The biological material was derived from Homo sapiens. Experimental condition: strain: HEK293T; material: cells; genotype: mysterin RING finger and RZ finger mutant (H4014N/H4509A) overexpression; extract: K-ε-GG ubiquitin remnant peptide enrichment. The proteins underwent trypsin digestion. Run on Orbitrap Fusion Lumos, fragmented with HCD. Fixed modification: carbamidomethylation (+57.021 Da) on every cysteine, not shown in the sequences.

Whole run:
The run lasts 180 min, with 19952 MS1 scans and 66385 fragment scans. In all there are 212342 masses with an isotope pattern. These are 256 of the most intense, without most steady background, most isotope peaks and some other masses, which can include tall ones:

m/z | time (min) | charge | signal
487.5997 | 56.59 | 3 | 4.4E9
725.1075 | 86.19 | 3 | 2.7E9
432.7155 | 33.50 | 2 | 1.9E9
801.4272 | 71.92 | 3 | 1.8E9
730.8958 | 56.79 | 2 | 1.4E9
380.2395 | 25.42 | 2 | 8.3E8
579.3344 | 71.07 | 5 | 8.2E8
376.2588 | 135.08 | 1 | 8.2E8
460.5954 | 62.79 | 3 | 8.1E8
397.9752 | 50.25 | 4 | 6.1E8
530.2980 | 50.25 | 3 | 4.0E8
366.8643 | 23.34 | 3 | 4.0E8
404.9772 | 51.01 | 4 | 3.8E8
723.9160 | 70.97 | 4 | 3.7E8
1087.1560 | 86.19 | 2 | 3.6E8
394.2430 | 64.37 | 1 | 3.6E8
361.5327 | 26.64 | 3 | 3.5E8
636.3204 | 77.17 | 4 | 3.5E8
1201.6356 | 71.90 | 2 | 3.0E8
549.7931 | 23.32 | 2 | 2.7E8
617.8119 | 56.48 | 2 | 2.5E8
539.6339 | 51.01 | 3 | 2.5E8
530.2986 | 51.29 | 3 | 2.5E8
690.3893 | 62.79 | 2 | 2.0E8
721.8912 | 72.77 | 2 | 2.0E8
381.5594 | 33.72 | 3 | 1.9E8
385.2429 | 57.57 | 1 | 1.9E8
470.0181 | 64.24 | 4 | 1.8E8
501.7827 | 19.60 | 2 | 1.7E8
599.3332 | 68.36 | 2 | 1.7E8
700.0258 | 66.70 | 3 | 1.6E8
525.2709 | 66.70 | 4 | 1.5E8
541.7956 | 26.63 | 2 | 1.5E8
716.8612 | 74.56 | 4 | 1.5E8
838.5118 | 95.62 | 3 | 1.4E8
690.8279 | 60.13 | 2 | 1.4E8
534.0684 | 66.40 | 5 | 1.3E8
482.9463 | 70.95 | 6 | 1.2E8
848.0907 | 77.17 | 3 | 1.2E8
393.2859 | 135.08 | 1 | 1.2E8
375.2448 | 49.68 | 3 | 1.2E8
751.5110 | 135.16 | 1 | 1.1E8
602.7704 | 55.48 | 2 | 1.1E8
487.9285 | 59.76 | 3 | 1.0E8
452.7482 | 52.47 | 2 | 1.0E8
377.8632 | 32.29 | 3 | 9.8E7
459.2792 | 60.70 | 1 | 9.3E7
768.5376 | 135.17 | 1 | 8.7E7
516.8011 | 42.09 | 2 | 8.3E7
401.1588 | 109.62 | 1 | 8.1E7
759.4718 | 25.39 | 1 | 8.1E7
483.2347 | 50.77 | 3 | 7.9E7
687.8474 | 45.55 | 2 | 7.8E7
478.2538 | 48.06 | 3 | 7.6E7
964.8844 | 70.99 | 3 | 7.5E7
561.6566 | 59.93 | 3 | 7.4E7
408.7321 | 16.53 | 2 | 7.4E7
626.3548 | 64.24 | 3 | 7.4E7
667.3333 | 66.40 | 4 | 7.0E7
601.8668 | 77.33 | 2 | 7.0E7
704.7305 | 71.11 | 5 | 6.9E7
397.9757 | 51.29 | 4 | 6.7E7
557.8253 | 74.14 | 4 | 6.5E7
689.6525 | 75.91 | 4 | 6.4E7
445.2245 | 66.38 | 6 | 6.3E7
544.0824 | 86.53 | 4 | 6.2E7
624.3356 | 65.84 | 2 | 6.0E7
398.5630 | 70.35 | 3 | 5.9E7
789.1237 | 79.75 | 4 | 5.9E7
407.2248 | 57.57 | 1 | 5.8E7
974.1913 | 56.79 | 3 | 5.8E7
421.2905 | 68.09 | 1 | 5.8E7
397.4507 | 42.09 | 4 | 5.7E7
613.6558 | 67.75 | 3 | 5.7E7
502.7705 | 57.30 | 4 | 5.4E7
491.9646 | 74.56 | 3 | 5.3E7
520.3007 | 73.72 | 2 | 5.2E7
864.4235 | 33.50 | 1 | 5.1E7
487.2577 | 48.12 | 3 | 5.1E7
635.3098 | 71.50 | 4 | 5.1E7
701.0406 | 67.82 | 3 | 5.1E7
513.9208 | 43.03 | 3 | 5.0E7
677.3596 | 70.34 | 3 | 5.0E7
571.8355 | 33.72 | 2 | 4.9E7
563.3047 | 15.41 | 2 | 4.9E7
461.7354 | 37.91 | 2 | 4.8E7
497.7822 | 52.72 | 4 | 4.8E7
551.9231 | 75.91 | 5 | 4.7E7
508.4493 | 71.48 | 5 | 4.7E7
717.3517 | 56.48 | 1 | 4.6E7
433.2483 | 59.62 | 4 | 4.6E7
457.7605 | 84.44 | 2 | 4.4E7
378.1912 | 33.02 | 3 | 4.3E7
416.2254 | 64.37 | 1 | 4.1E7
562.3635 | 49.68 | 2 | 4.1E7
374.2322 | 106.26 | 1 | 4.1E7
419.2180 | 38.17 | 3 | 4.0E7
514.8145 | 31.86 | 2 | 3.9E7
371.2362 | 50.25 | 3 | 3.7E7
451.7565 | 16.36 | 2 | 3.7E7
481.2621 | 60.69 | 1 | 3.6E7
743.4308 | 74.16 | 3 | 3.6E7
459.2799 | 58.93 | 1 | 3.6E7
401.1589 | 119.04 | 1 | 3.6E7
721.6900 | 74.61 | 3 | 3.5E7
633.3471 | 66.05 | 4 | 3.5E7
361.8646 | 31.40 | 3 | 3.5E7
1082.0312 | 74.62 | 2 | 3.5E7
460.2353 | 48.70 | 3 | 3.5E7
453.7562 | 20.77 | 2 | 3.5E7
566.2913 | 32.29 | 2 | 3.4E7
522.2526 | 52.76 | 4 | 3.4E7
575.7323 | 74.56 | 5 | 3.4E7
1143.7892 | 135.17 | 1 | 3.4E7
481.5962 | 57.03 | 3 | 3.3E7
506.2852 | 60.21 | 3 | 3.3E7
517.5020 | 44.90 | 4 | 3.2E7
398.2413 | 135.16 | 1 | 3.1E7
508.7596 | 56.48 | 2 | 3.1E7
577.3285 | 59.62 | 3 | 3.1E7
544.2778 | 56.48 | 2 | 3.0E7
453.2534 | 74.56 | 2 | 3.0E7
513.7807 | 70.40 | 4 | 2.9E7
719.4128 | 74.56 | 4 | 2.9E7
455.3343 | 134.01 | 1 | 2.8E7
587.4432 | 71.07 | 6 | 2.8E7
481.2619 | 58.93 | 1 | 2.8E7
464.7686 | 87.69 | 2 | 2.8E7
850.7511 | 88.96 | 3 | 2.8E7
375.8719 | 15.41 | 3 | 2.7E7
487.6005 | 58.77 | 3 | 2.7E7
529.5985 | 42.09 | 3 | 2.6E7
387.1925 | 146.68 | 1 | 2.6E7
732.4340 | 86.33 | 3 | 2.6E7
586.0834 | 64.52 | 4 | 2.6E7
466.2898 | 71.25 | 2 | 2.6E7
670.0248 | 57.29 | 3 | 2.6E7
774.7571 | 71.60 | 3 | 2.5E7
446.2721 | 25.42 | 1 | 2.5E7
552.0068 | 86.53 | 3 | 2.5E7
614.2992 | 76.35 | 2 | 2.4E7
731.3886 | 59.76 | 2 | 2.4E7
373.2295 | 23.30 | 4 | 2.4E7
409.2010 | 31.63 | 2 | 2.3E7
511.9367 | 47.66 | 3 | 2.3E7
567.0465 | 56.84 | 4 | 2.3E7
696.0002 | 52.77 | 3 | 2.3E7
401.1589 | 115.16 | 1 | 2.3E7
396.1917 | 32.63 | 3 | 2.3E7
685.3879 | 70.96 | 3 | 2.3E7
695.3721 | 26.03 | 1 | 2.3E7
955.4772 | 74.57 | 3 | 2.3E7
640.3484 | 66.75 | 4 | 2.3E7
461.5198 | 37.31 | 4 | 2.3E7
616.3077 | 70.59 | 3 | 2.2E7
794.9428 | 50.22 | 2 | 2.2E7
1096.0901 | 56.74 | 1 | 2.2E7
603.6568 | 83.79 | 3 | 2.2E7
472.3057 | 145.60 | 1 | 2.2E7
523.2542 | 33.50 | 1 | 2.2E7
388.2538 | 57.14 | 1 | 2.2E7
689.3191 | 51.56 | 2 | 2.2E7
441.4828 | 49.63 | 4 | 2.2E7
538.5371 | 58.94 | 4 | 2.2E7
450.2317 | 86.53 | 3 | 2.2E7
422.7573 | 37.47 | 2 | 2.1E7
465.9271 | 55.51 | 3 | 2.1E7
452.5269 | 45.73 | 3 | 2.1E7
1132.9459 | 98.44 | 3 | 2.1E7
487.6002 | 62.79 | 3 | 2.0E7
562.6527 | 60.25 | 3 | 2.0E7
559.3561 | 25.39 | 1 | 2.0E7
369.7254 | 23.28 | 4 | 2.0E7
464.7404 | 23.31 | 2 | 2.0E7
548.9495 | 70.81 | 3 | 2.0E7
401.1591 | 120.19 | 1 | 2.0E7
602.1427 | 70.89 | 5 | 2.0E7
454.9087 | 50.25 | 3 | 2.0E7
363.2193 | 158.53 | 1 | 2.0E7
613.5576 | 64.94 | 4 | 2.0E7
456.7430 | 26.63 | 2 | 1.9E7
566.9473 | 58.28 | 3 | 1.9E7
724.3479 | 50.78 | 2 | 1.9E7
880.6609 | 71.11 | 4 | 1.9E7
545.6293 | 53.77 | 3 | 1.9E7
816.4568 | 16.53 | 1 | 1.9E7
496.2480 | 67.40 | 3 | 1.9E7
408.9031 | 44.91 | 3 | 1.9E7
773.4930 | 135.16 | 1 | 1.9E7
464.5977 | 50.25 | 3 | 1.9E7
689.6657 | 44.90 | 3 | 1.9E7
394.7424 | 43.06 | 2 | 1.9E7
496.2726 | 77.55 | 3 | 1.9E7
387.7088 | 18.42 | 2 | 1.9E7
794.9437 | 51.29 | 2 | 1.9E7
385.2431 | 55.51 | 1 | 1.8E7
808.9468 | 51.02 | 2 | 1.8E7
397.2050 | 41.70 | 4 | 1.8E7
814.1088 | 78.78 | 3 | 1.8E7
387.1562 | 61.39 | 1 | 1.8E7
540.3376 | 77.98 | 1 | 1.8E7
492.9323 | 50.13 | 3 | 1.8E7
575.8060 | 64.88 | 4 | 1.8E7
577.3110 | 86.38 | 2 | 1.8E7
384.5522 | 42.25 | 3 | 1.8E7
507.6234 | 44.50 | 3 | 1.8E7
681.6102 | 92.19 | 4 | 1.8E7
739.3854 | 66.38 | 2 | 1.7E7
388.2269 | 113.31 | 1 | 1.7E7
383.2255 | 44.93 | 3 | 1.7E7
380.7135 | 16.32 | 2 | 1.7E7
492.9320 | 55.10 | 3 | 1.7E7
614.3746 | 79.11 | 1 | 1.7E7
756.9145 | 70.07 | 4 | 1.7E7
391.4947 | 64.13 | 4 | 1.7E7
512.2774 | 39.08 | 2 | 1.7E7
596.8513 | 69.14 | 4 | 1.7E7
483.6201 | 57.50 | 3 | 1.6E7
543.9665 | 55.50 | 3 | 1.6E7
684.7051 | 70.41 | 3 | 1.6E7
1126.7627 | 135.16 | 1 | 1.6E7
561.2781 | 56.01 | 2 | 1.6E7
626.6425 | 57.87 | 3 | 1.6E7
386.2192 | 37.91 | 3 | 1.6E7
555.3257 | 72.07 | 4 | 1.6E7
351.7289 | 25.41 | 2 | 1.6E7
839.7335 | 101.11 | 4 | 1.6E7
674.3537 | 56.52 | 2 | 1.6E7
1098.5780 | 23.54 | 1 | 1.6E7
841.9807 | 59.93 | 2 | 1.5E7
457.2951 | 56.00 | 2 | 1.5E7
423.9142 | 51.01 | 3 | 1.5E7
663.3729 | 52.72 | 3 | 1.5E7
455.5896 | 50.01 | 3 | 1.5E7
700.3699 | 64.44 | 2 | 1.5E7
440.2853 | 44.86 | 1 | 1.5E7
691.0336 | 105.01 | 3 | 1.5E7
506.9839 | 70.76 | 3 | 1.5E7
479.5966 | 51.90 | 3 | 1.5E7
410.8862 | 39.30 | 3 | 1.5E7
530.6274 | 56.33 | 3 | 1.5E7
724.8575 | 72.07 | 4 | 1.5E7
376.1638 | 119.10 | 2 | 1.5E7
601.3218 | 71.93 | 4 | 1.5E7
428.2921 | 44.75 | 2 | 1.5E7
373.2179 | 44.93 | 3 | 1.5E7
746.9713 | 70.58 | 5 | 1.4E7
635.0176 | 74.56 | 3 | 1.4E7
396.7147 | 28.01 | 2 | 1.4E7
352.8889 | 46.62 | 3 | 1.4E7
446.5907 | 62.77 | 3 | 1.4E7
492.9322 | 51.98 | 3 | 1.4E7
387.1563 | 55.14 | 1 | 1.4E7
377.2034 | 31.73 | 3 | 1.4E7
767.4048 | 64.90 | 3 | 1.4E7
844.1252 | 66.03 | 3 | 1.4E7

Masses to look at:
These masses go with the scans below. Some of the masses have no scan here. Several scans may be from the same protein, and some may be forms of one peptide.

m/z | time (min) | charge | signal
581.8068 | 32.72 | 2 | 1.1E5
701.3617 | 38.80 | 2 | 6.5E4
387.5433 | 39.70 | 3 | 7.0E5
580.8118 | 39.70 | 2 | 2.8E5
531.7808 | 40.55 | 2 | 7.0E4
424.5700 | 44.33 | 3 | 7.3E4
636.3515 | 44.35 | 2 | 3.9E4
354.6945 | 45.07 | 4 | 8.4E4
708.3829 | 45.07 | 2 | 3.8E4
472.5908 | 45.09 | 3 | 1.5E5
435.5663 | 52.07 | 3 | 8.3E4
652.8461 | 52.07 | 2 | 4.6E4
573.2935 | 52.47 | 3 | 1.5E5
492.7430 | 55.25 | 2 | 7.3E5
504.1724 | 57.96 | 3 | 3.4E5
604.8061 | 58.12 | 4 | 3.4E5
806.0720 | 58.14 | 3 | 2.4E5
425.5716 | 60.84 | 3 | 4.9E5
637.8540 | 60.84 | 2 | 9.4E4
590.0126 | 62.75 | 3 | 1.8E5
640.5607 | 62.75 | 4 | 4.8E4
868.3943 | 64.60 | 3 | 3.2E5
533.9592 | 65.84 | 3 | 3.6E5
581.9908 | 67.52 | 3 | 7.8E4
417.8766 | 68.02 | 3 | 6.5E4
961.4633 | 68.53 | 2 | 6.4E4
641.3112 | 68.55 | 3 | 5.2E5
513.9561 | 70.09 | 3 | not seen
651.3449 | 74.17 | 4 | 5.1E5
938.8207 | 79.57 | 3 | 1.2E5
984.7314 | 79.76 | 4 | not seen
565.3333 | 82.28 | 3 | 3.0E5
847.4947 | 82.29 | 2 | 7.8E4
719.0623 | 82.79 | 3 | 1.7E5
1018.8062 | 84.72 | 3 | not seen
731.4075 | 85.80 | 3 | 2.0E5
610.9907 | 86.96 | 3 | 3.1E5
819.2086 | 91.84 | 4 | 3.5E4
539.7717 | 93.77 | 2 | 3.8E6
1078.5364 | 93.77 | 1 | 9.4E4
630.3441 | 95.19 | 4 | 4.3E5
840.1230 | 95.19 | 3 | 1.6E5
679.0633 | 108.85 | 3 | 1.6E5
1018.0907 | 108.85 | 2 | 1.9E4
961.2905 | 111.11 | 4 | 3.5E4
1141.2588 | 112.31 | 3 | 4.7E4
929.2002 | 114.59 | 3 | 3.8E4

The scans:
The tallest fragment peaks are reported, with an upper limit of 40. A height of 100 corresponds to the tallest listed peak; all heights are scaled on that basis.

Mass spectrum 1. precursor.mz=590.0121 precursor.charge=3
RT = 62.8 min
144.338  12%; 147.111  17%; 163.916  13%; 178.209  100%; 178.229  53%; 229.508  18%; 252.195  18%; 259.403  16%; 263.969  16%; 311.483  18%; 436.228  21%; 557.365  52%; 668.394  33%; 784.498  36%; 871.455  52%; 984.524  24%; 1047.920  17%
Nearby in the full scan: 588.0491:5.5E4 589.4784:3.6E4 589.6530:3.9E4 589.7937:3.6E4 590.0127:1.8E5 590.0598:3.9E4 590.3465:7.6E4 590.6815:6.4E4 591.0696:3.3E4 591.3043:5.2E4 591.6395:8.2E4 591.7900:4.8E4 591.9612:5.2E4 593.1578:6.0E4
Fragment matches:
y1 +K	147.11
y5	557.37
y7 +VQ	784.50
b6	871.46
b6(2+)	436.23
b7 +I	984.52
y6-NH3	668.39
Likeliest peptide: K[+114.0429]KELEEIVQPIISK
Certainty: fair, 65%
Other candidates: KK[+114.0429]ELEEIVQPIISK - speculative, 25%
These differ only in where the modification sits.
Protein: Endoplasmic reticulum chaperone BiP (HSPA5, P11021)

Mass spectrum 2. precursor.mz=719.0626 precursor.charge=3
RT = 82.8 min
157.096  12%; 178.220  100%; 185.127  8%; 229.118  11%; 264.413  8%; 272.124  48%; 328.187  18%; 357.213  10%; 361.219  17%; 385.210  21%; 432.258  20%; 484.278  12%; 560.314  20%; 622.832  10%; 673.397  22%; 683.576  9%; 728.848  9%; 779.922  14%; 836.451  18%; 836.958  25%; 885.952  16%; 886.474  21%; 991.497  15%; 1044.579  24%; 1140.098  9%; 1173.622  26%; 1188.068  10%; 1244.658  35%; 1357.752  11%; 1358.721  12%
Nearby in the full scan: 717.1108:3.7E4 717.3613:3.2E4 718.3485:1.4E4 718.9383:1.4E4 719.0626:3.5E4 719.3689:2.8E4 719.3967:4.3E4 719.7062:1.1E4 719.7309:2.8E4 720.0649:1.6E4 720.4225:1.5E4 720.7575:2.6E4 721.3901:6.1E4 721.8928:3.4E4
Fragment matches:
y3 +SVR	361.22
y4 +A	432.26
y5 +Q	560.31
y6 +L	673.40
y8 +EK[+114.0429]	1044.58
y9 +E	1173.62
y10 +A	1244.66
y10(2+)	622.83
y11 +L	1357.75
y13(2+) +NS	779.92
y14(2+) +L	836.45
b2 +GV	157.10
b3 +D	272.12
b4 +L	385.21
b5 +V	484.28
a4	357.21
internal LA	185.13
internal DL	229.12
internal VDL	328.19
y14(2+) M+1	836.96
Likeliest peptide: GVDLVLNSLAEEK[+114.0429]LQASVR
Certainty: firm, 99%
Protein: Fatty acid synthase (FASN, P49327)

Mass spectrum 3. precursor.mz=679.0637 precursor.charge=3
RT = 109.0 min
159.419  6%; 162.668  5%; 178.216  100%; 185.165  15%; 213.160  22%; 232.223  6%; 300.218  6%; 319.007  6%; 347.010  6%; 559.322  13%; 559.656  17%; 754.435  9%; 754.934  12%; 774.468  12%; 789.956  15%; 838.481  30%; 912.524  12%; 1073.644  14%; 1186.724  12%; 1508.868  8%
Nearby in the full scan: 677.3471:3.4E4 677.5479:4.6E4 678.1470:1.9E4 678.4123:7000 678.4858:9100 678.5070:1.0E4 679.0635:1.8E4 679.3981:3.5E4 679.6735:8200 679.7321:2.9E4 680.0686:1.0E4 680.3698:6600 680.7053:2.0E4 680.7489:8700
Fragment matches:
y6	774.47
y9 +SIV	1073.64
y10 +L	1186.72
y13(2+) +TGY	754.44
y14(2+) +A	789.96
y15(2+) +P	838.48
y15(3+)	559.32
b2 +VL	213.16
a2	185.17
y15(3+) M+1	559.66
y13(2+) M+1	754.93
Likeliest peptide: VLFPATGYLSIVWKTLAR
Certainty: good, 90%
Protein: Fatty acid synthase (FASN, P49327)

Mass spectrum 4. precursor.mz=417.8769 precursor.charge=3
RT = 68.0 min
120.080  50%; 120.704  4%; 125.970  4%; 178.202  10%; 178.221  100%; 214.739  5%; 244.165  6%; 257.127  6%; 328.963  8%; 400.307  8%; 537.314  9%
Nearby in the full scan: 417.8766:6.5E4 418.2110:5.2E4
Fragment matches:
y2 +PK	244.17
y5 +GVH	537.31
F immonium	120.08
Likeliest peptide: FDASFFGVHPK
Certainty: tentative, 60%
Other candidates: another sequence or form - tentative, 40%
Protein: Fatty acid synthase (FASN, P49327), if the peptide is right

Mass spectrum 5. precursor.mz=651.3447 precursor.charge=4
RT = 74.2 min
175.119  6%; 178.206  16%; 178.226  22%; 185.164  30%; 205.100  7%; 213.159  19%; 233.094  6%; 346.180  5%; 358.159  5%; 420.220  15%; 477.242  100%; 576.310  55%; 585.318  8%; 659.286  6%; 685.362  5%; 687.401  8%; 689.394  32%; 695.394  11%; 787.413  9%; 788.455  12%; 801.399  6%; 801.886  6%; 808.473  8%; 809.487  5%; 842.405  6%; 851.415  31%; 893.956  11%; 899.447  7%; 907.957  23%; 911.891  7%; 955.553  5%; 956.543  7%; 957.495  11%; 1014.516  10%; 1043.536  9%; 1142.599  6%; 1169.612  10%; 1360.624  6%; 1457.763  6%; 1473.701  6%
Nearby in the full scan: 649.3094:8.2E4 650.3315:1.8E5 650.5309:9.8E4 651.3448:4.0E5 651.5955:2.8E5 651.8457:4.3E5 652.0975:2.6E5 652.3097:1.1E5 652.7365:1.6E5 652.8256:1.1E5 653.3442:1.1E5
Fragment matches:
y1 +R	175.12
y4 +GST	420.22
y5 +G	477.24
y6 +V	576.31
y7 +L	689.39
y8 +V	788.46
b2 +VL	213.16
b6	659.29
b9 +LKK[+114.0429]	1142.60
b12 +SDI	1457.76
b14(2+) +DE	851.42
b15(2+) +I	907.96
b16(2+) +V	957.50
b14-H2O(2+)	842.41
b15-NH3(2+)	899.45
a2	185.16
internal LED	358.16
Likeliest peptide: VLEDSDLKK[+114.0429]SDIDEIVLVGGSTR
Certainty: tentative, 50%
Other candidates: VLEDSDLK[+114.0429]KSDIDEIVLVGGSTR - tentative, 50%
These differ only in where the modification sits.
Protein: Endoplasmic reticulum chaperone BiP (HSPA5, P11021)

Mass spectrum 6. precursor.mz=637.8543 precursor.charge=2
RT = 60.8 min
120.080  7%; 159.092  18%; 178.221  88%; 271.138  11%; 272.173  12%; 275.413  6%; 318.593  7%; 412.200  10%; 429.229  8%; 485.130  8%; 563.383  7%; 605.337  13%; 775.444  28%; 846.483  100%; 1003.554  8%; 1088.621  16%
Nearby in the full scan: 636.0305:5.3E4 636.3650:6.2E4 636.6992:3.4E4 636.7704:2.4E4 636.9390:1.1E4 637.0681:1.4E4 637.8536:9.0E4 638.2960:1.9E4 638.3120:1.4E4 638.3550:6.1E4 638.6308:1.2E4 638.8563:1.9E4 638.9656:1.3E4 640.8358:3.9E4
Fragment matches:
y2 +PR	272.17
y5 +YGL	605.34
y7 +GL	775.44
y8 +A	846.48
y9 +K[+114.0429]	1088.62
b2 +WK[+114.0429]	429.23
b8	1003.55
b2-NH3	412.20
W immonium	159.09
Likeliest peptide: WK[+114.0429]AGLYGLPR
Certainty: firm, 99%
Protein: Fatty acid synthase (FASN, P49327)

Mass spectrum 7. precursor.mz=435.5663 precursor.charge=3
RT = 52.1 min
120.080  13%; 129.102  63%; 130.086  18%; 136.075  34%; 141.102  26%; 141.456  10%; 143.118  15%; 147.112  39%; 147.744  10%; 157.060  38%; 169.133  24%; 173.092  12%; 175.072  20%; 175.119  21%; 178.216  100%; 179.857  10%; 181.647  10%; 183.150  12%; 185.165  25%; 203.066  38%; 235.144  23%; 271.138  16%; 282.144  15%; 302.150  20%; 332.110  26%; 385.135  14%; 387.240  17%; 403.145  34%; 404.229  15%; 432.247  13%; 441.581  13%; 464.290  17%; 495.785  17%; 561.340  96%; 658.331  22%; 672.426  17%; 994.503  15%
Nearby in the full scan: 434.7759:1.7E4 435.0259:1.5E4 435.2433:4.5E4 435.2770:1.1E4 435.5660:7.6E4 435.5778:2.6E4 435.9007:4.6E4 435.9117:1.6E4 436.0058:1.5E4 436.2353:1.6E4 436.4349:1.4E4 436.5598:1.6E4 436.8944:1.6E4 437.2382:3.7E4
Fragment matches:
y1 +K	147.11
y4 +FGL	464.29
y5 +P	561.34
b2 +SD	203.07
b3 +E	332.11
b4 +A	403.15
y1-H2O	129.10
y1-NH3	130.09
b4-H2O	385.14
a2	175.07
internal PFG	302.15
F immonium	120.08
Likeliest peptide: SDEAVK[+114.0429]PFGLK
Certainty: firm, 99%
Protein: Fatty acid synthase (FASN, P49327)

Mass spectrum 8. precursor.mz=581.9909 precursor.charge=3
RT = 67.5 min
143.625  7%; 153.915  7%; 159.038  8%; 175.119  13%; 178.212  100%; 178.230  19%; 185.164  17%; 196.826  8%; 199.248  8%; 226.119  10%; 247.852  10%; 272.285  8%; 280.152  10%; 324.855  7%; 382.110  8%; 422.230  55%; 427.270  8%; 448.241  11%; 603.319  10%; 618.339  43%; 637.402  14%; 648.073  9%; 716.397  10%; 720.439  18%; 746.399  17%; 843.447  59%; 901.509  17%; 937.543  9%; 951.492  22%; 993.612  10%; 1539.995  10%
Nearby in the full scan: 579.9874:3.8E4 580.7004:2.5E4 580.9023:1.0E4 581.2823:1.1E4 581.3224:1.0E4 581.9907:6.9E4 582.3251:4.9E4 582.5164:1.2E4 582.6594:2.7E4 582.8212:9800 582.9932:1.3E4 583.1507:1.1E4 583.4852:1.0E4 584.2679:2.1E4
Fragment matches:
y1 +R	175.12
y4 +AMA	448.24
y6 +GL	618.34
y7 +Q	746.40
y8 +P	843.45
y8(2+)	422.23
b3 +K[+114.0429]LA	427.27
b5 +PI	637.40
b7 +TY	901.51
b6-H2O	720.44
internal PQ	226.12
Likeliest peptide: K[+114.0429]LAPITYPQGLAMAR
Certainty: firm, 99%
Protein: Ras-related C3 botulinum toxin substrate 3 (RAC3, P60763)

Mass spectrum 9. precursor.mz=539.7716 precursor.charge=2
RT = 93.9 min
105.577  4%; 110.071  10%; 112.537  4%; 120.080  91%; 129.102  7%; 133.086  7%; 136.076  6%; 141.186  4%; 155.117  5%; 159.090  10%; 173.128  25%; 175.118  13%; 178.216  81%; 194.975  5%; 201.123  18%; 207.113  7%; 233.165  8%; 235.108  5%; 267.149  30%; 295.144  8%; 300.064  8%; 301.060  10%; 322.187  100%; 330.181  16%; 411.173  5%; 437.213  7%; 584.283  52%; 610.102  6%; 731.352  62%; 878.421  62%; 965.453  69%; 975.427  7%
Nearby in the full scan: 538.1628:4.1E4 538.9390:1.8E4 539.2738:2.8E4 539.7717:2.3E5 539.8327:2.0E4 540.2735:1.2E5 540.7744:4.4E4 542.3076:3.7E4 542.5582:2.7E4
Fragment matches:
y1 +R	175.12
y2 +F	322.19
y3 +D	437.21
y4 +F	584.28
y5 +F	731.35
y6 +F	878.42
y7 +S	965.45
b2 +LS	201.12
b3-H2O	330.18
a2	173.13
internal SF-CO	207.11
internal SF	235.11
internal FF-CO	267.15
internal FF	295.14
F immonium	120.08
Likeliest peptide: LSFFFDFR
Certainty: firm, 99%
Protein: Fatty acid synthase (FASN, P49327)

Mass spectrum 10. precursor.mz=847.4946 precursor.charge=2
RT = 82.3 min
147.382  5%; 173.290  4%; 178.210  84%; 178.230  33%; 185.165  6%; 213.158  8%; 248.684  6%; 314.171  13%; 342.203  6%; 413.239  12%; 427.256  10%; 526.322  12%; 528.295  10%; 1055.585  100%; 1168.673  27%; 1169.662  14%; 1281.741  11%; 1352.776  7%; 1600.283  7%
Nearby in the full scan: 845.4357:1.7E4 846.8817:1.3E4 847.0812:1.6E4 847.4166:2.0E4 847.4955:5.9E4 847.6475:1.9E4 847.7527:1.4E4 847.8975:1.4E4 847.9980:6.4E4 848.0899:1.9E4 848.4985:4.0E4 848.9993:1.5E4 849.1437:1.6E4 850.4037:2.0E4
Fragment matches:
y8	1055.59
y8(2+)	528.30
y9 +L	1168.67
y10 +L	1281.74
y11 +A	1352.78
b2 +VL	213.16
b3 +E	342.20
b4 +A	413.24
b5 +L	526.32
a2	185.17
internal LEA	314.17
internal LEAL	427.26
Likeliest peptide: VLEALLPLK[+114.0429]GLEER
Certainty: good, 90%
Protein: Fatty acid synthase (FASN, P49327)

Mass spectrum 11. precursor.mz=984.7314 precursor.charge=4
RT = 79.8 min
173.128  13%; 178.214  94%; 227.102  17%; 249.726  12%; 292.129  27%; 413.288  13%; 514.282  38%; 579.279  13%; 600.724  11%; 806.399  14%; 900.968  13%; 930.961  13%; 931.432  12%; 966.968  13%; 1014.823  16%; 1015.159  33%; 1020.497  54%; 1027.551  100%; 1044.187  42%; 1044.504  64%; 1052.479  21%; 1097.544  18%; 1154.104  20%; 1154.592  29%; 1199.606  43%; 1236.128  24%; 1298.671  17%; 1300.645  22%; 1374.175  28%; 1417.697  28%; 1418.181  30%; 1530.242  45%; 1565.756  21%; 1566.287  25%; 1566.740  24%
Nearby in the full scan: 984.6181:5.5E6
Fragment matches:
y9	1027.55
y9(2+)	514.28
y11 +GD	1199.61
y12 +V	1298.67
y20(2+)	1097.54
y21(2+) +I	1154.10
y27(2+)	1530.24
y27(3+)	1020.50
y28(2+) +A	1565.76
y28(3+)	1044.19
b5	579.28
b8 +AGV	806.40
a2	173.13
internal PE	227.10
internal YQ	292.13
Likeliest peptide: SLYQSAGVAPESFEYIEAHGTGTK[+114.0429]VGDPQELNGITR
Certainty: tentative, 60%
Other candidates: another sequence or form - tentative, 40%
Protein: Fatty acid synthase (FASN, P49327), if the peptide is right

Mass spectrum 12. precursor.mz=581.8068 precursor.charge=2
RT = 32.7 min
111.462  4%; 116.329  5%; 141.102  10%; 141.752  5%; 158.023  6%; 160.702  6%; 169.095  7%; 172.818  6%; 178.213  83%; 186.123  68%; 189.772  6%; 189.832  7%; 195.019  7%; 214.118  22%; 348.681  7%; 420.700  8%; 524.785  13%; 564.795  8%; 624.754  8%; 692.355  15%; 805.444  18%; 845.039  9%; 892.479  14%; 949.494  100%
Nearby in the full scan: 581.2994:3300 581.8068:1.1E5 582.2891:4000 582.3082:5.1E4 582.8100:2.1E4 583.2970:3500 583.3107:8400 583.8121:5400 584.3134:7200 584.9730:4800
Fragment matches:
y5	692.36
y6 +L	805.44
y7 +S	892.48
y8 +G	949.49
y9(2+) +V	524.79
b2 +NV	214.12
b7-H2O(2+)	348.68
a2	186.12
Likeliest peptide: NVGSLDKTSK[+114.0429]
Certainty: tentative, 55%
Other candidates: NVGSLDK[+114.0429]TSK - tentative, 40%
These differ only in where the modification sits.
Protein: Iron-sulfur cluster assembly enzyme ISCU (ISCU, Q9H1K1)

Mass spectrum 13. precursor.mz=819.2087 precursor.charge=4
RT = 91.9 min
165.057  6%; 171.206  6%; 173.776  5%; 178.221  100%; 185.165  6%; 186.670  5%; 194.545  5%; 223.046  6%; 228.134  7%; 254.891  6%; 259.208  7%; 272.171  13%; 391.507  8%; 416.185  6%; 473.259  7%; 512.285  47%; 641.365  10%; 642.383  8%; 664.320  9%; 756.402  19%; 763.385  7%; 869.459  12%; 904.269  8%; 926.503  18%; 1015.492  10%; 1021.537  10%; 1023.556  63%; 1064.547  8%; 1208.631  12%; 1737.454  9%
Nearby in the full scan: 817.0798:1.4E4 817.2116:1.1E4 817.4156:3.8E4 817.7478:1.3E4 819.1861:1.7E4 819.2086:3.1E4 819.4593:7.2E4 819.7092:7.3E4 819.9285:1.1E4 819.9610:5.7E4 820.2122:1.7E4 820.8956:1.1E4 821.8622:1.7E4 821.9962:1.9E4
Fragment matches:
y2 +PR	272.17
y6	641.37
y7 +D	756.40
y9 +GL	926.50
y10 +P	1023.56
y10(2+)	512.29
Likeliest peptide: GLVQALQTK[+114.0429]VTQQGLK[+114.0429]MVVPGLDGAQIPR
Certainty: speculative, 30%
Other candidates: another sequence or form - fair, 70%
Protein: Fatty acid synthase (FASN, P49327), if the peptide is right

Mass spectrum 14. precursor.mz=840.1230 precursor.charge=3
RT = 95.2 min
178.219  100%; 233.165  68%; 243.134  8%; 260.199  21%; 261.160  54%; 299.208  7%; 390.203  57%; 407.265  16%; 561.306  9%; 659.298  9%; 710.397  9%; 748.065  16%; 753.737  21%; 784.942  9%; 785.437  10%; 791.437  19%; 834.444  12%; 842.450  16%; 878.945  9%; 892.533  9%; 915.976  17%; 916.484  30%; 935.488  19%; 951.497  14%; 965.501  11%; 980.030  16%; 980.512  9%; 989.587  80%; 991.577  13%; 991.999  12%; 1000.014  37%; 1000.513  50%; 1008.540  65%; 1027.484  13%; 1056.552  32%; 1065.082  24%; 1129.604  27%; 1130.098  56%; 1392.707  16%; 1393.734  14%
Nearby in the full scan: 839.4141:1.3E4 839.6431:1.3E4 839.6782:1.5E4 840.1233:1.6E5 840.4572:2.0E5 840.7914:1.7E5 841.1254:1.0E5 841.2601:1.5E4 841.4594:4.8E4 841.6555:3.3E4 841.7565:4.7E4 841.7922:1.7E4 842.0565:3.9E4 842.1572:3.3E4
Fragment matches:
y2 +LK	260.20
y3 +F	407.27
y8	892.53
y9 +P	989.59
y14(2+)	784.94
y15(2+) +D	842.45
y16(2+) +F	915.98
y17(2+) +K	980.03
y18(2+) +G	1008.54
y19(2+) +I	1065.08
y20(2+) +E	1129.60
b2 +FL	261.16
b3 +E	390.20
b12	1392.71
b18(2+)	1000.01
b19(2+) +I	1056.55
a2	233.17
parent-NH3(3+)	834.44
internal LE	243.13
internal IGK	299.21
y14(2+) M+1	785.44
y16(2+) M+1	916.48
b18(2+) M+1	1000.51
y20(2+) M+1	1130.10
Likeliest peptide: FLEIGKFDLSQNHPLGMAIFLK
Certainty: firm, 99%
Protein: Fatty acid synthase (FASN, P49327)

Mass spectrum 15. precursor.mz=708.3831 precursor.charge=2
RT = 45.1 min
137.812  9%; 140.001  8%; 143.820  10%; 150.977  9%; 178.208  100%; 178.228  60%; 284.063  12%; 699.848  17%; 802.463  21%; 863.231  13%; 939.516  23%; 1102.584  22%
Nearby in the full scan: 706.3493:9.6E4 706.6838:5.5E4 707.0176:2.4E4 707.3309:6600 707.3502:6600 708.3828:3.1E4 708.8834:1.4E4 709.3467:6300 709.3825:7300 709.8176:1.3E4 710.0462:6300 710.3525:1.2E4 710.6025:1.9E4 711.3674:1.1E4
Fragment matches:
y7	802.46
y8 +H	939.52
y9 +Y	1102.58
Likeliest peptide: AK[+114.0429]YHGNVMLLR
Certainty: good, 90%
Protein: Fatty acid synthase (FASN, P49327)

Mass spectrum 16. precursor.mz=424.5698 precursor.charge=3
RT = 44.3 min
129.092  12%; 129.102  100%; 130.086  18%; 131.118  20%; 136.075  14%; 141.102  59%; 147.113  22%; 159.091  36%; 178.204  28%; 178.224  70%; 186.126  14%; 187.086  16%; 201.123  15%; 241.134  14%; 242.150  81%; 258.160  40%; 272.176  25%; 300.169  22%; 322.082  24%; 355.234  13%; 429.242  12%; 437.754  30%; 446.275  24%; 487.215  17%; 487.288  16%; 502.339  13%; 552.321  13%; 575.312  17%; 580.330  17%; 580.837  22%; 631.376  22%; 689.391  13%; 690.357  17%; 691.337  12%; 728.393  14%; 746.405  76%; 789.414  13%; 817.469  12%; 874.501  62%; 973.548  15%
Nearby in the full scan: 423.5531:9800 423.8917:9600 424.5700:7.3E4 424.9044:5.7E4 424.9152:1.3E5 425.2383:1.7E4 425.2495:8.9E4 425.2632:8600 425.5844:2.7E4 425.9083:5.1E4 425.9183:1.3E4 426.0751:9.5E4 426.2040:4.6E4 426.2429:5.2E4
Fragment matches:
y1 +K	147.11
y3 +K[+114.0429]G	446.28
y4 +E	575.31
y6 +VD	789.41
b2 +LQ	242.15
b3 +I	355.23
y1-H2O	129.10
y1-NH3	130.09
y3-NH3	429.24
Likeliest peptide: LQIQVDEK[+114.0429]GK
Certainty: firm, 98%
Protein: Iron-sulfur cluster assembly enzyme ISCU (ISCU, Q9H1K1)

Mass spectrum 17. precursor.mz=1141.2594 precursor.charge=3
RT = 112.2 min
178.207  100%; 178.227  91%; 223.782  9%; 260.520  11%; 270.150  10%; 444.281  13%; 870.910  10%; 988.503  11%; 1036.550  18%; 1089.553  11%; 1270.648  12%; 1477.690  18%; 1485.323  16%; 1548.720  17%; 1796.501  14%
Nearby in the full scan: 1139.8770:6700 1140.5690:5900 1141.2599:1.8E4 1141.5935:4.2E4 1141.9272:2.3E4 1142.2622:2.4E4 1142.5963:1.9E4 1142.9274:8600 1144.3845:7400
Fragment matches:
y4	444.28
y9	988.50
y10 +T	1089.55
y13 +CLD	1477.69
y14 +A	1548.72
Likeliest peptide: LPEDPLLSGLLDSPALK[+114.0429]ACLDTAVENMPSLK
Certainty: tentative, 60%
Other candidates: another sequence or form - tentative, 40%
Protein: Fatty acid synthase (FASN, P49327), if the peptide is right

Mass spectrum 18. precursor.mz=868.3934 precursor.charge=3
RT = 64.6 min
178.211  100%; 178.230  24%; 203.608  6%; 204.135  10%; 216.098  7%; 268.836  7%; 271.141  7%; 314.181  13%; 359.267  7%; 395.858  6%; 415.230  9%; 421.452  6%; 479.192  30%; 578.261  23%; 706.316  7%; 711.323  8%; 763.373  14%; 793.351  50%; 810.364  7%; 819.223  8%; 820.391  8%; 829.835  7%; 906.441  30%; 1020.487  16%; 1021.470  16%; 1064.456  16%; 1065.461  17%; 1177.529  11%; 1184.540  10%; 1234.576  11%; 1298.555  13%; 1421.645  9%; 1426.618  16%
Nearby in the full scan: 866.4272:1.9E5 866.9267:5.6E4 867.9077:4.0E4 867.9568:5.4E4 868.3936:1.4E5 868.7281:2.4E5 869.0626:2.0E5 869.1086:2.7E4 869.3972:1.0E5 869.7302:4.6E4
Fragment matches:
y2 +GK	204.14
y4 +CD	479.19
y5 +V	578.26
y6 +Q	706.32
y7 +S	793.35
y8 +L	906.44
y9 +N	1020.49
y11 +DY	1298.56
y13 +GA	1426.62
b2 +AK[+114.0429]	314.18
b3 +T	415.23
b7	763.37
b8 +G	820.39
b10 +ED	1064.46
b11 +L	1177.53
b12 +G	1234.58
internal SQ	216.10
b10 M+1	1065.46
Likeliest peptide: AK[+114.0429]TGGAYGEDLGADYNLSQVCDGK
Certainty: firm, 99%
Protein: Fatty acid synthase (FASN, P49327)

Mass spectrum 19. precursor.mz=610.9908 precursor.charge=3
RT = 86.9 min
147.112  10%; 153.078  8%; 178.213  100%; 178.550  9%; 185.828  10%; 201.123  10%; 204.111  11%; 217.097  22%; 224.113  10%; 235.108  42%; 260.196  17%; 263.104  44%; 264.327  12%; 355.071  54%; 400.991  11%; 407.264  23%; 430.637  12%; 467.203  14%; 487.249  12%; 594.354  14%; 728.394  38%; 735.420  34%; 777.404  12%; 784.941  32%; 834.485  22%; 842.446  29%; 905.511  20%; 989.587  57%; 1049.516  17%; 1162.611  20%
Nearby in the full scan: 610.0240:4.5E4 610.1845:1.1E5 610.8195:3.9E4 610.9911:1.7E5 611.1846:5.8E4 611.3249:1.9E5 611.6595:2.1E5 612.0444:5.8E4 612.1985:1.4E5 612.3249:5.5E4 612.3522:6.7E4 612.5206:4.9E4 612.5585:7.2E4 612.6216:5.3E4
Against scan 14, this peptide measures about 687.40 Da lighter. The peaks in common include that scan's y2, y3, y9, y14(2+) and y15(2+).
Fragment matches:
y1 +K	147.11
y2 +L	260.20
y3 +F	407.26
y9	989.59
y13(2+)	728.39
y14(2+) +L	784.94
y15(2+) +D	842.45
b2 +FD	263.10
a2	235.11
internal LS	201.12
internal SQNH	467.20
Likeliest peptide: FDLSQNHPLGMAIFLK
Certainty: good, 90%
Protein: Fatty acid synthase (FASN, P49327)

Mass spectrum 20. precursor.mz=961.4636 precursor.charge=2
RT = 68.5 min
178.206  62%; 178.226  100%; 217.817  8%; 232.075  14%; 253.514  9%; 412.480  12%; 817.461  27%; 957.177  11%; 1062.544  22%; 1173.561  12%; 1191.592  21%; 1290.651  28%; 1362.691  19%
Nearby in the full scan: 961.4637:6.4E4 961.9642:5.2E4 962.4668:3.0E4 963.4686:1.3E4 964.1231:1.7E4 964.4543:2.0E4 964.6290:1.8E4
Fragment matches:
y6	817.46
y8 +NM	1062.54
y9 +E	1191.59
y10 +V	1290.65
b2 +AC	232.08
Likeliest peptide: ACLDTAVENMPSLK[+114.0429]MK
Certainty: good, 85%
Other candidates: another sequence or form - speculative, 15%
Protein: Fatty acid synthase (FASN, P49327)

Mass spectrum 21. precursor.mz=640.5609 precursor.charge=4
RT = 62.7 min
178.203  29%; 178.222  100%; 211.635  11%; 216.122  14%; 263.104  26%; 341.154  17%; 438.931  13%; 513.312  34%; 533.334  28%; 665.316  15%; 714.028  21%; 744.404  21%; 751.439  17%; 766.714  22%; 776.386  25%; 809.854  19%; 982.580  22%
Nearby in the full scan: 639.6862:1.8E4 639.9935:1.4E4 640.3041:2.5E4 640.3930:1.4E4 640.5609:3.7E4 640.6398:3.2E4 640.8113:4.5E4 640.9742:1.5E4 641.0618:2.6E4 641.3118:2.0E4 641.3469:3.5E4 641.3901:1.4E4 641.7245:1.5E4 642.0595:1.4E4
Fragment matches:
y4	513.31
y12(2+)	776.39
b2 +FD	263.10
b11-H2O(2+)	665.32
Likeliest peptide: FDASFFGVHPK[+114.0429]QAHTM[+15.9949]DPQLR
Certainty: tentative, 60%
Other candidates: another sequence or form - tentative, 40%
Protein: Fatty acid synthase (FASN, P49327), if the peptide is right

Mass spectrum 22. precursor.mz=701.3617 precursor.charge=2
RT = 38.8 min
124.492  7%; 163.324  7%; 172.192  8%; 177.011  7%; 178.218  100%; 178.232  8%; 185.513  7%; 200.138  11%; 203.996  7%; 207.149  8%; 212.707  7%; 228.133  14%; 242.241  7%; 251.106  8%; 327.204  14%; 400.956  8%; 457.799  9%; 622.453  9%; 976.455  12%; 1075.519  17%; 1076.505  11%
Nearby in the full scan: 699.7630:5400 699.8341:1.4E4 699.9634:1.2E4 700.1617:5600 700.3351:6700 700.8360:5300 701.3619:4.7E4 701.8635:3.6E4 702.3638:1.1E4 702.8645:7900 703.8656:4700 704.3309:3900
Fragment matches:
y7	976.46
y8 +V	1075.52
b2 +NL	228.13
b3 +V	327.20
a2	200.14
Likeliest peptide: NLVVK[+114.0429]ENCSPK
Certainty: fair, 80%
Other candidates: NLVVKENCSPK[+114.0429] - speculative, 5%
These differ only in where the modification sits.
Protein: Sodium/myo-inositol cotransporter (SLC5A3, P53794)

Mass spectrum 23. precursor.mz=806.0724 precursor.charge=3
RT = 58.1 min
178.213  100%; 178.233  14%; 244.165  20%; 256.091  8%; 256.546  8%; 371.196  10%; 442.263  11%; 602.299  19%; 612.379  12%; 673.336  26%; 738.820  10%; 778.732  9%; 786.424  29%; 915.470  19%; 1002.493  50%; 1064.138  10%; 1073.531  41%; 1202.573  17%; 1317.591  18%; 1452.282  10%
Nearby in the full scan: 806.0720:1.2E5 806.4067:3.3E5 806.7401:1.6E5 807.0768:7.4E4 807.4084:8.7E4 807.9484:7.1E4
Fragment matches:
y2 +PK	244.17
y4 +PT	442.26
y5 +C	602.30
y6 +A	673.34
y8 +EL	915.47
y9 +S	1002.49
y10 +A	1073.53
y11 +E	1202.57
y12 +D	1317.59
b5	612.38
b7 +SS	786.42
internal LQE	371.20
Likeliest peptide: KLQELSSK[+114.0429]ADEASELACPTPK
Certainty: firm, 98%
Protein: Fatty acid synthase (FASN, P49327)

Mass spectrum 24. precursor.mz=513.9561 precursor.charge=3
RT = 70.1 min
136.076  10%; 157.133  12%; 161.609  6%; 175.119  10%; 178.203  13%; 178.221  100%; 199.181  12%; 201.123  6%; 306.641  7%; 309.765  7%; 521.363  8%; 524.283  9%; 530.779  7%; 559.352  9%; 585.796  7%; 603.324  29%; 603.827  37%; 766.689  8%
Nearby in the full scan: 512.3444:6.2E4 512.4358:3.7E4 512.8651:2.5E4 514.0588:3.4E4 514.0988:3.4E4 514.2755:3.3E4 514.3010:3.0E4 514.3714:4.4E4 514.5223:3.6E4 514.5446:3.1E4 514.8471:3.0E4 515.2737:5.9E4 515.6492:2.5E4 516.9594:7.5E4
Fragment matches: none made
Likeliest peptide: unknown

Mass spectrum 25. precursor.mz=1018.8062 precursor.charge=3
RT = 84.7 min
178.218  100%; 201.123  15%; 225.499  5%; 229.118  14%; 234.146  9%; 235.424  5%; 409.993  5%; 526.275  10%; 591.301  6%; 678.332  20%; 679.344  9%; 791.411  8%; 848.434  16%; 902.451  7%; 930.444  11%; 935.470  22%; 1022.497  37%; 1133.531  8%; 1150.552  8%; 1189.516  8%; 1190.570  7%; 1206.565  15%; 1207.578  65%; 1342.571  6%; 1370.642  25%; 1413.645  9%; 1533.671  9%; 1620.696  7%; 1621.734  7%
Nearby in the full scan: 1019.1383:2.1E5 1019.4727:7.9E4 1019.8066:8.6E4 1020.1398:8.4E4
Fragment matches:
y2 +SK	234.15
y5 +LED	591.30
y6 +S	678.33
y7 +L	791.41
y8 +G	848.43
y9 +S	935.47
y10 +S	1022.50
y11 +Q	1150.55
y12 +G	1207.58
y13 +Y	1370.64
y23(2+)	1413.65
b2 +VE	229.12
y11-NH3	1133.53
a2	201.12
internal PWK[+114.0429]	526.28
internal PWK[+114.0429]EQF	930.44
Likeliest peptide: VEPWK[+114.0429]EQFFESYYGQSSGLSLEDSK
Certainty: good, 90%
Protein: Putative Polycomb group protein ASXL2 (ASXL2, Q76L83)

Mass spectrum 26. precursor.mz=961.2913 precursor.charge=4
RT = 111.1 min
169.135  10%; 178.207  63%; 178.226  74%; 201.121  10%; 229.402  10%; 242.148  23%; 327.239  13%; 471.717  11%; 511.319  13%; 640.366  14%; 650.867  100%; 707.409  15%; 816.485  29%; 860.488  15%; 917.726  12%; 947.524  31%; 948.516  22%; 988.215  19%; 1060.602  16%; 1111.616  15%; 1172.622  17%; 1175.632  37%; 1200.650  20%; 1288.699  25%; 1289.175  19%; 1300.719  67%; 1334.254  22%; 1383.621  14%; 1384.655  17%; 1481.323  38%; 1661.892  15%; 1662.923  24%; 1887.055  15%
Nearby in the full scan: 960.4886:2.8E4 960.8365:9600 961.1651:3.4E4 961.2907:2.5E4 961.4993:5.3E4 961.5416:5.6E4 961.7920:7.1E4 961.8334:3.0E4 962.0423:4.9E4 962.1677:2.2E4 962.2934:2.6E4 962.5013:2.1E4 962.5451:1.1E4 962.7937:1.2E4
Fragment matches:
y8	860.49
y11 +PK[+114.0429]T	1300.72
y11(2+)	650.87
y12(2+) +L	707.41
y26(2+)	1481.32
b3 +ALG	242.15
b6 +LGV	511.32
b7 +E	640.37
b11-NH3	1060.60
Likeliest peptide: ALGLGVEQLPVVFEDVVLHQATILPK[+114.0429]TGTVSLEVR
Certainty: tentative, 60%
Other candidates: another sequence or form - tentative, 40%
Protein: Fatty acid synthase (FASN, P49327), if the peptide is right

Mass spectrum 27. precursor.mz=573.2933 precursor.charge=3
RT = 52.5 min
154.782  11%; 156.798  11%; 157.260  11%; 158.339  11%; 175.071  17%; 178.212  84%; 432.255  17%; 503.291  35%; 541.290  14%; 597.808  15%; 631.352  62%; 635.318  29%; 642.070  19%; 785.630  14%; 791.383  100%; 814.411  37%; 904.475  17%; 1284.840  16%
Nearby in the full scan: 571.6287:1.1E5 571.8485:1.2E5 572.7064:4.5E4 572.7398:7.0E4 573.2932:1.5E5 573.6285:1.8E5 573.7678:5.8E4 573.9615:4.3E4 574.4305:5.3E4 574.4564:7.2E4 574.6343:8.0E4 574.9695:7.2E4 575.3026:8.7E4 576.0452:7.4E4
Fragment matches:
y4	432.26
y5 +A	503.29
y7 +GA	631.35
y8 +C	791.38
y9 +L	904.48
b6	814.41
a2	175.07
Likeliest peptide: DSQK[+114.0429]QLLCGAAVGTR
Certainty: good, 90%
Protein: Inosine-5'-monophosphate dehydrogenase 1 (IMPDH1, P20839)

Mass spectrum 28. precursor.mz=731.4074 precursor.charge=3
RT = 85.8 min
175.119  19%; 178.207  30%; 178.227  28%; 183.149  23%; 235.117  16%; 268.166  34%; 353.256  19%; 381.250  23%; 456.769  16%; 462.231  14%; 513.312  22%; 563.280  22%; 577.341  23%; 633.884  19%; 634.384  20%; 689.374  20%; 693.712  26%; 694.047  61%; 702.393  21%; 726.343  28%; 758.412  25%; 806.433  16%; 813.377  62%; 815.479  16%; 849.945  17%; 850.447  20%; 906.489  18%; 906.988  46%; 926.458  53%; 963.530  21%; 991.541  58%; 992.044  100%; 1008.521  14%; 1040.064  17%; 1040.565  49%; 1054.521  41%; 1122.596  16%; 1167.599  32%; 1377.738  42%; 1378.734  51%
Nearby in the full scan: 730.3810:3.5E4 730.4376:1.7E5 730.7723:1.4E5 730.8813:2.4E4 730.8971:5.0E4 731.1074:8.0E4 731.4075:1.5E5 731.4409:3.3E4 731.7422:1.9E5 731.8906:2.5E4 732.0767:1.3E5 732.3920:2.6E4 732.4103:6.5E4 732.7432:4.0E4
Fragment matches:
y1 +R	175.12
y4 +ATD	462.23
y5 +T	563.28
y6 +Y	726.34
y7 +S	813.38
y8 +L	926.46
y9 +Q	1054.52
y10 +L	1167.60
y12 +PL	1377.74
y12(2+)	689.37
y14(2+) +PH	806.43
y15(2+) +S	849.95
y16(2+) +L	906.49
y18(2+) +GL	991.54
y19(2+) +P	1040.06
y19(3+)	693.71
b3 +IPG	268.17
b4 +L	381.25
b8	815.48
b9(2+) +P	456.77
b10(2+) +L	513.31
b12(2+) +LQ	633.88
a2	183.15
a4	353.26
internal PH	235.12
b12(2+) M+1	634.38
y19(3+) M+1	694.05
y15(2+) M+1	850.45
y18(2+) M+1	992.04
y12 M+1	1378.73
Likeliest peptide: IPGLLSPHPLLQLSYTATDR
Certainty: firm, 99%
Protein: Fatty acid synthase (FASN, P49327)

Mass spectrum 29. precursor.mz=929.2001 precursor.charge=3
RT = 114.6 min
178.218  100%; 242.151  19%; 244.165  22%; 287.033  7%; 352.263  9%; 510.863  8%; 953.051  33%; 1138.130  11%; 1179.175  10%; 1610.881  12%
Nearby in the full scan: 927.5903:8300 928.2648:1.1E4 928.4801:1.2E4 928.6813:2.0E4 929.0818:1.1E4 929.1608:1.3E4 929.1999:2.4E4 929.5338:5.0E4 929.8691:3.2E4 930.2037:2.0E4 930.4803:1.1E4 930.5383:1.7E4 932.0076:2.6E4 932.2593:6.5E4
Fragment matches:
y2 +PK	244.17
y17(2+)	953.05
y20(2+) +EQL	1138.13
b3 +ALG	242.15
y21-NH3(2+)	1179.18
Likeliest peptide: ALGLGVEQLPVVFEDVVLHQATILPK
Certainty: tentative, 60%
Other candidates: another sequence or form - tentative, 40%
Protein: Fatty acid synthase (FASN, P49327), if the peptide is right

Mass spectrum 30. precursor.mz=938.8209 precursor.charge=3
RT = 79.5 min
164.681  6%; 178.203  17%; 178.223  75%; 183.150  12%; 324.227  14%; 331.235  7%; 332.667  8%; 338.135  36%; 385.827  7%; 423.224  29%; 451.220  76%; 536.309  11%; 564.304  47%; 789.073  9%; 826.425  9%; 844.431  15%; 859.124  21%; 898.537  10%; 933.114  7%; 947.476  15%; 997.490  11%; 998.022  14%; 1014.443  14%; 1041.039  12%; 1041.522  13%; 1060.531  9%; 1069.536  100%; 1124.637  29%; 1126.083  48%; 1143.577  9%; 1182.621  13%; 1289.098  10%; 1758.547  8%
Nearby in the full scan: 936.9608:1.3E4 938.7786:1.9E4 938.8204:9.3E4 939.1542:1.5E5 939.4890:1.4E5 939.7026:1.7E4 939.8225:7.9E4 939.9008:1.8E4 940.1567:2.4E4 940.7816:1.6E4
Fragment matches:
y3 +LAK	331.24
y10	898.54
y12 +PE	1124.64
y20(2+)	1041.04
y21(2+) +G	1069.54
y22(2+) +I	1126.08
y23(2+) +L	1182.62
b3 +[-17.0265]-QEP	338.14
b4 +L	451.22
b5 +L	564.30
y21-H2O(2+)	1060.53
a4	423.22
a5	536.31
internal PLL	324.23
Likeliest peptide: [-17.0265]-QEPLLIGSTK[+114.0429]SNMGHPEPASGLAALAK
Certainty: good, 90%
Protein: Fatty acid synthase (FASN, P49327)

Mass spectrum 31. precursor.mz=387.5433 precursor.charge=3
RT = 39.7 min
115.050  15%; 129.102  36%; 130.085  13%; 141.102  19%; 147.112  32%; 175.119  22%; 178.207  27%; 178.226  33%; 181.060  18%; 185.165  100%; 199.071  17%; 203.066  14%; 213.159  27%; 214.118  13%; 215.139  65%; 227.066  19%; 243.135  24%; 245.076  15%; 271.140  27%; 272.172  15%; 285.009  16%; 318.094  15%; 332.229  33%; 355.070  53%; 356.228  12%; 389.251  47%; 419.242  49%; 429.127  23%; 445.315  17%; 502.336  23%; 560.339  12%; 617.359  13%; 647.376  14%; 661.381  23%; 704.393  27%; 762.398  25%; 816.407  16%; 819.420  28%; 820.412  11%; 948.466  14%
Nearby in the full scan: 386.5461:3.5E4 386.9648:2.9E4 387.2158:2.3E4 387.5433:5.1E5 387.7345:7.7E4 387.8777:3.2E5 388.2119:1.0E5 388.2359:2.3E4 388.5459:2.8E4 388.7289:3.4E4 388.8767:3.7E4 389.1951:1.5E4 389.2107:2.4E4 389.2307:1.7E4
Fragment matches:
y1 +K	147.11
y2 +K[+114.0429]	389.25
y3 +L	502.34
y4 +D	617.36
y5 +S	704.39
y6 +D	819.42
y7 +E	948.47
b2 +VL	213.16
y1-H2O	129.10
y1-NH3	130.09
a2	185.17
internal DSD	318.09
Likeliest peptide: VLEDSDLK[+114.0429]K
Certainty: firm, 99%
Protein: Endoplasmic reticulum chaperone BiP (HSPA5, P11021)

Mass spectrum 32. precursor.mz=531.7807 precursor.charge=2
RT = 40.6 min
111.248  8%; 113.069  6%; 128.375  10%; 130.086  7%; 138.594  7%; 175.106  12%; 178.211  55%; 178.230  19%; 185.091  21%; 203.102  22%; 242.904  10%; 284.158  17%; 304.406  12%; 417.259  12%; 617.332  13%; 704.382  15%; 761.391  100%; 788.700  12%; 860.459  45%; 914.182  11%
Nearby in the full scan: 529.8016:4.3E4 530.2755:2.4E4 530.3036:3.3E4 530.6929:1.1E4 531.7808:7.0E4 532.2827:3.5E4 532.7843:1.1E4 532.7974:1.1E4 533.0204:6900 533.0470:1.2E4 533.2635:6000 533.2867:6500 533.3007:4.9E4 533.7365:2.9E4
Fragment matches:
y2 +K[+114.0429]R	417.26
y4 +AE	617.33
y5 +S	704.38
y6 +G	761.39
y7 +V	860.46
b2 +TT	203.10
b2-H2O	185.09
b3-H2O	284.16
a2	175.11
Likeliest peptide: TTVGSAEK[+114.0429]R
Certainty: firm, 99%
Protein: Fatty acid synthase (FASN, P49327)

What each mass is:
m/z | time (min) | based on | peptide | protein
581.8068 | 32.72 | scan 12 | NVGSLDKTSK[+114.0429] (site uncertain) | ISCU
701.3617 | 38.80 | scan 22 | NLVVK[+114.0429]ENCSPK (site uncertain) | SLC5A3
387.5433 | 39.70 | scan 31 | VLEDSDLK[+114.0429]K | HSPA5
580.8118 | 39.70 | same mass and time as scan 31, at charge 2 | VLEDSDLK[+114.0429]K | HSPA5
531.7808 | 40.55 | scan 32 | TTVGSAEK[+114.0429]R | FASN
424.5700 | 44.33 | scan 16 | LQIQVDEK[+114.0429]GK | ISCU
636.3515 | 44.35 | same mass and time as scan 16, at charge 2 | LQIQVDEK[+114.0429]GK | ISCU
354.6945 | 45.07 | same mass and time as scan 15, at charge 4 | AK[+114.0429]YHGNVMLLR | FASN
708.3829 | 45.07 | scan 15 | AK[+114.0429]YHGNVMLLR | FASN
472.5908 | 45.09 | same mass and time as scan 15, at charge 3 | AK[+114.0429]YHGNVMLLR | FASN
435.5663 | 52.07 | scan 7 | SDEAVK[+114.0429]PFGLK | FASN
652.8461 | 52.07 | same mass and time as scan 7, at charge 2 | SDEAVK[+114.0429]PFGLK | FASN
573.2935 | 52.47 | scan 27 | DSQK[+114.0429]QLLCGAAVGTR | IMPDH1
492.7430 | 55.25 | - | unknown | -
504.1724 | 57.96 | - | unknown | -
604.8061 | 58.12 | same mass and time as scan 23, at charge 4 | KLQELSSK[+114.0429]ADEASELACPTPK | FASN
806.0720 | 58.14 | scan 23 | KLQELSSK[+114.0429]ADEASELACPTPK | FASN
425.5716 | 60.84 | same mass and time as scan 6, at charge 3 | WK[+114.0429]AGLYGLPR | FASN
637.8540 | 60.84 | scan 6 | WK[+114.0429]AGLYGLPR | FASN
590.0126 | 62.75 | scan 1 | K[+114.0429]KELEEIVQPIISK (site uncertain) | HSPA5
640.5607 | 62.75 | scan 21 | FDASFFGVHPK[+114.0429]QAHTM[+15.9949]DPQLR (uncertain) | FASN, if the peptide is right
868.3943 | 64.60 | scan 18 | AK[+114.0429]TGGAYGEDLGADYNLSQVCDGK | FASN
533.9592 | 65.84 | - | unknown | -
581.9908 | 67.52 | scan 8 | K[+114.0429]LAPITYPQGLAMAR | RAC3
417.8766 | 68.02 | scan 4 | FDASFFGVHPK (uncertain) | FASN, if the peptide is right
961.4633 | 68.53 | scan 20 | ACLDTAVENMPSLK[+114.0429]MK | FASN
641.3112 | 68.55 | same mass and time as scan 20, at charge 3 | ACLDTAVENMPSLK[+114.0429]MK | FASN
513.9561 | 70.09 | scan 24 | unknown | -
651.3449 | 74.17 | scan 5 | VLEDSDLKK[+114.0429]SDIDEIVLVGGSTR (site uncertain) | HSPA5
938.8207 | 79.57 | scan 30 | [-17.0265]-QEPLLIGSTK[+114.0429]SNMGHPEPASGLAALAK | FASN
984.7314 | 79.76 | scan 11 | SLYQSAGVAPESFEYIEAHGTGTK[+114.0429]VGDPQELNGITR (uncertain) | FASN, if the peptide is right
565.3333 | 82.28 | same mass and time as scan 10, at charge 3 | VLEALLPLK[+114.0429]GLEER | FASN
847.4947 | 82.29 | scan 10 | VLEALLPLK[+114.0429]GLEER | FASN
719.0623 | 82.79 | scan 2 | GVDLVLNSLAEEK[+114.0429]LQASVR | FASN
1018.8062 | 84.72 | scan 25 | VEPWK[+114.0429]EQFFESYYGQSSGLSLEDSK | ASXL2
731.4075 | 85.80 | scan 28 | IPGLLSPHPLLQLSYTATDR | FASN
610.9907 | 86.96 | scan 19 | FDLSQNHPLGMAIFLK | FASN
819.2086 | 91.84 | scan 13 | GLVQALQTK[+114.0429]VTQQGLK[+114.0429]MVVPGLDGAQIPR (only a guess) | FASN, if the peptide is right
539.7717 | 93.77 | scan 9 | LSFFFDFR | FASN
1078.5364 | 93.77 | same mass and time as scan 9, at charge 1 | LSFFFDFR | FASN
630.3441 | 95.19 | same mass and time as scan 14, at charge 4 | FLEIGKFDLSQNHPLGMAIFLK | FASN
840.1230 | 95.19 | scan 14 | FLEIGKFDLSQNHPLGMAIFLK | FASN
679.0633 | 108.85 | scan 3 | VLFPATGYLSIVWKTLAR | FASN
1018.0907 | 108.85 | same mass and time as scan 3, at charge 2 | VLFPATGYLSIVWKTLAR | FASN
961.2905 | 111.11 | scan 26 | ALGLGVEQLPVVFEDVVLHQATILPK[+114.0429]TGTVSLEVR (uncertain) | FASN, if the peptide is right
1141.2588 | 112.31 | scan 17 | LPEDPLLSGLLDSPALK[+114.0429]ACLDTAVENMPSLK (uncertain) | FASN, if the peptide is right
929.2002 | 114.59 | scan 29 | ALGLGVEQLPVVFEDVVLHQATILPK (uncertain) | FASN, if the peptide is right

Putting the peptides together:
- Scans 1, 5 and 31: 3 peptides of Endoplasmic reticulum chaperone BiP (HSPA5, P11021). These scans cover residues 345-367 and 620-633 of its 654 residues.
- Scans 2, 3, 6, 7, 9, 10, 14, 15, 18, 19, 20, 23, 28, 30 and 32: 15 peptides of Fatty acid synthase (FASN, P49327). These scans cover residues 40-49, 144-151, 317-343, 523-533, 884-901, 1226-1241, 1256-1275, 1697-1705, 1740-1758, 1766-1787, 2186-2206, 2383-2396 and 2437-2471 of its 2511 residues. Scans 4, 11, 13, 17, 21, 26 and 29 may belong here too.
- Scans 12 and 16: 2 peptides of Iron-sulfur cluster assembly enzyme ISCU (ISCU, Q9H1K1). These scans cover residues 48-57 and 75-84 of its 167 residues.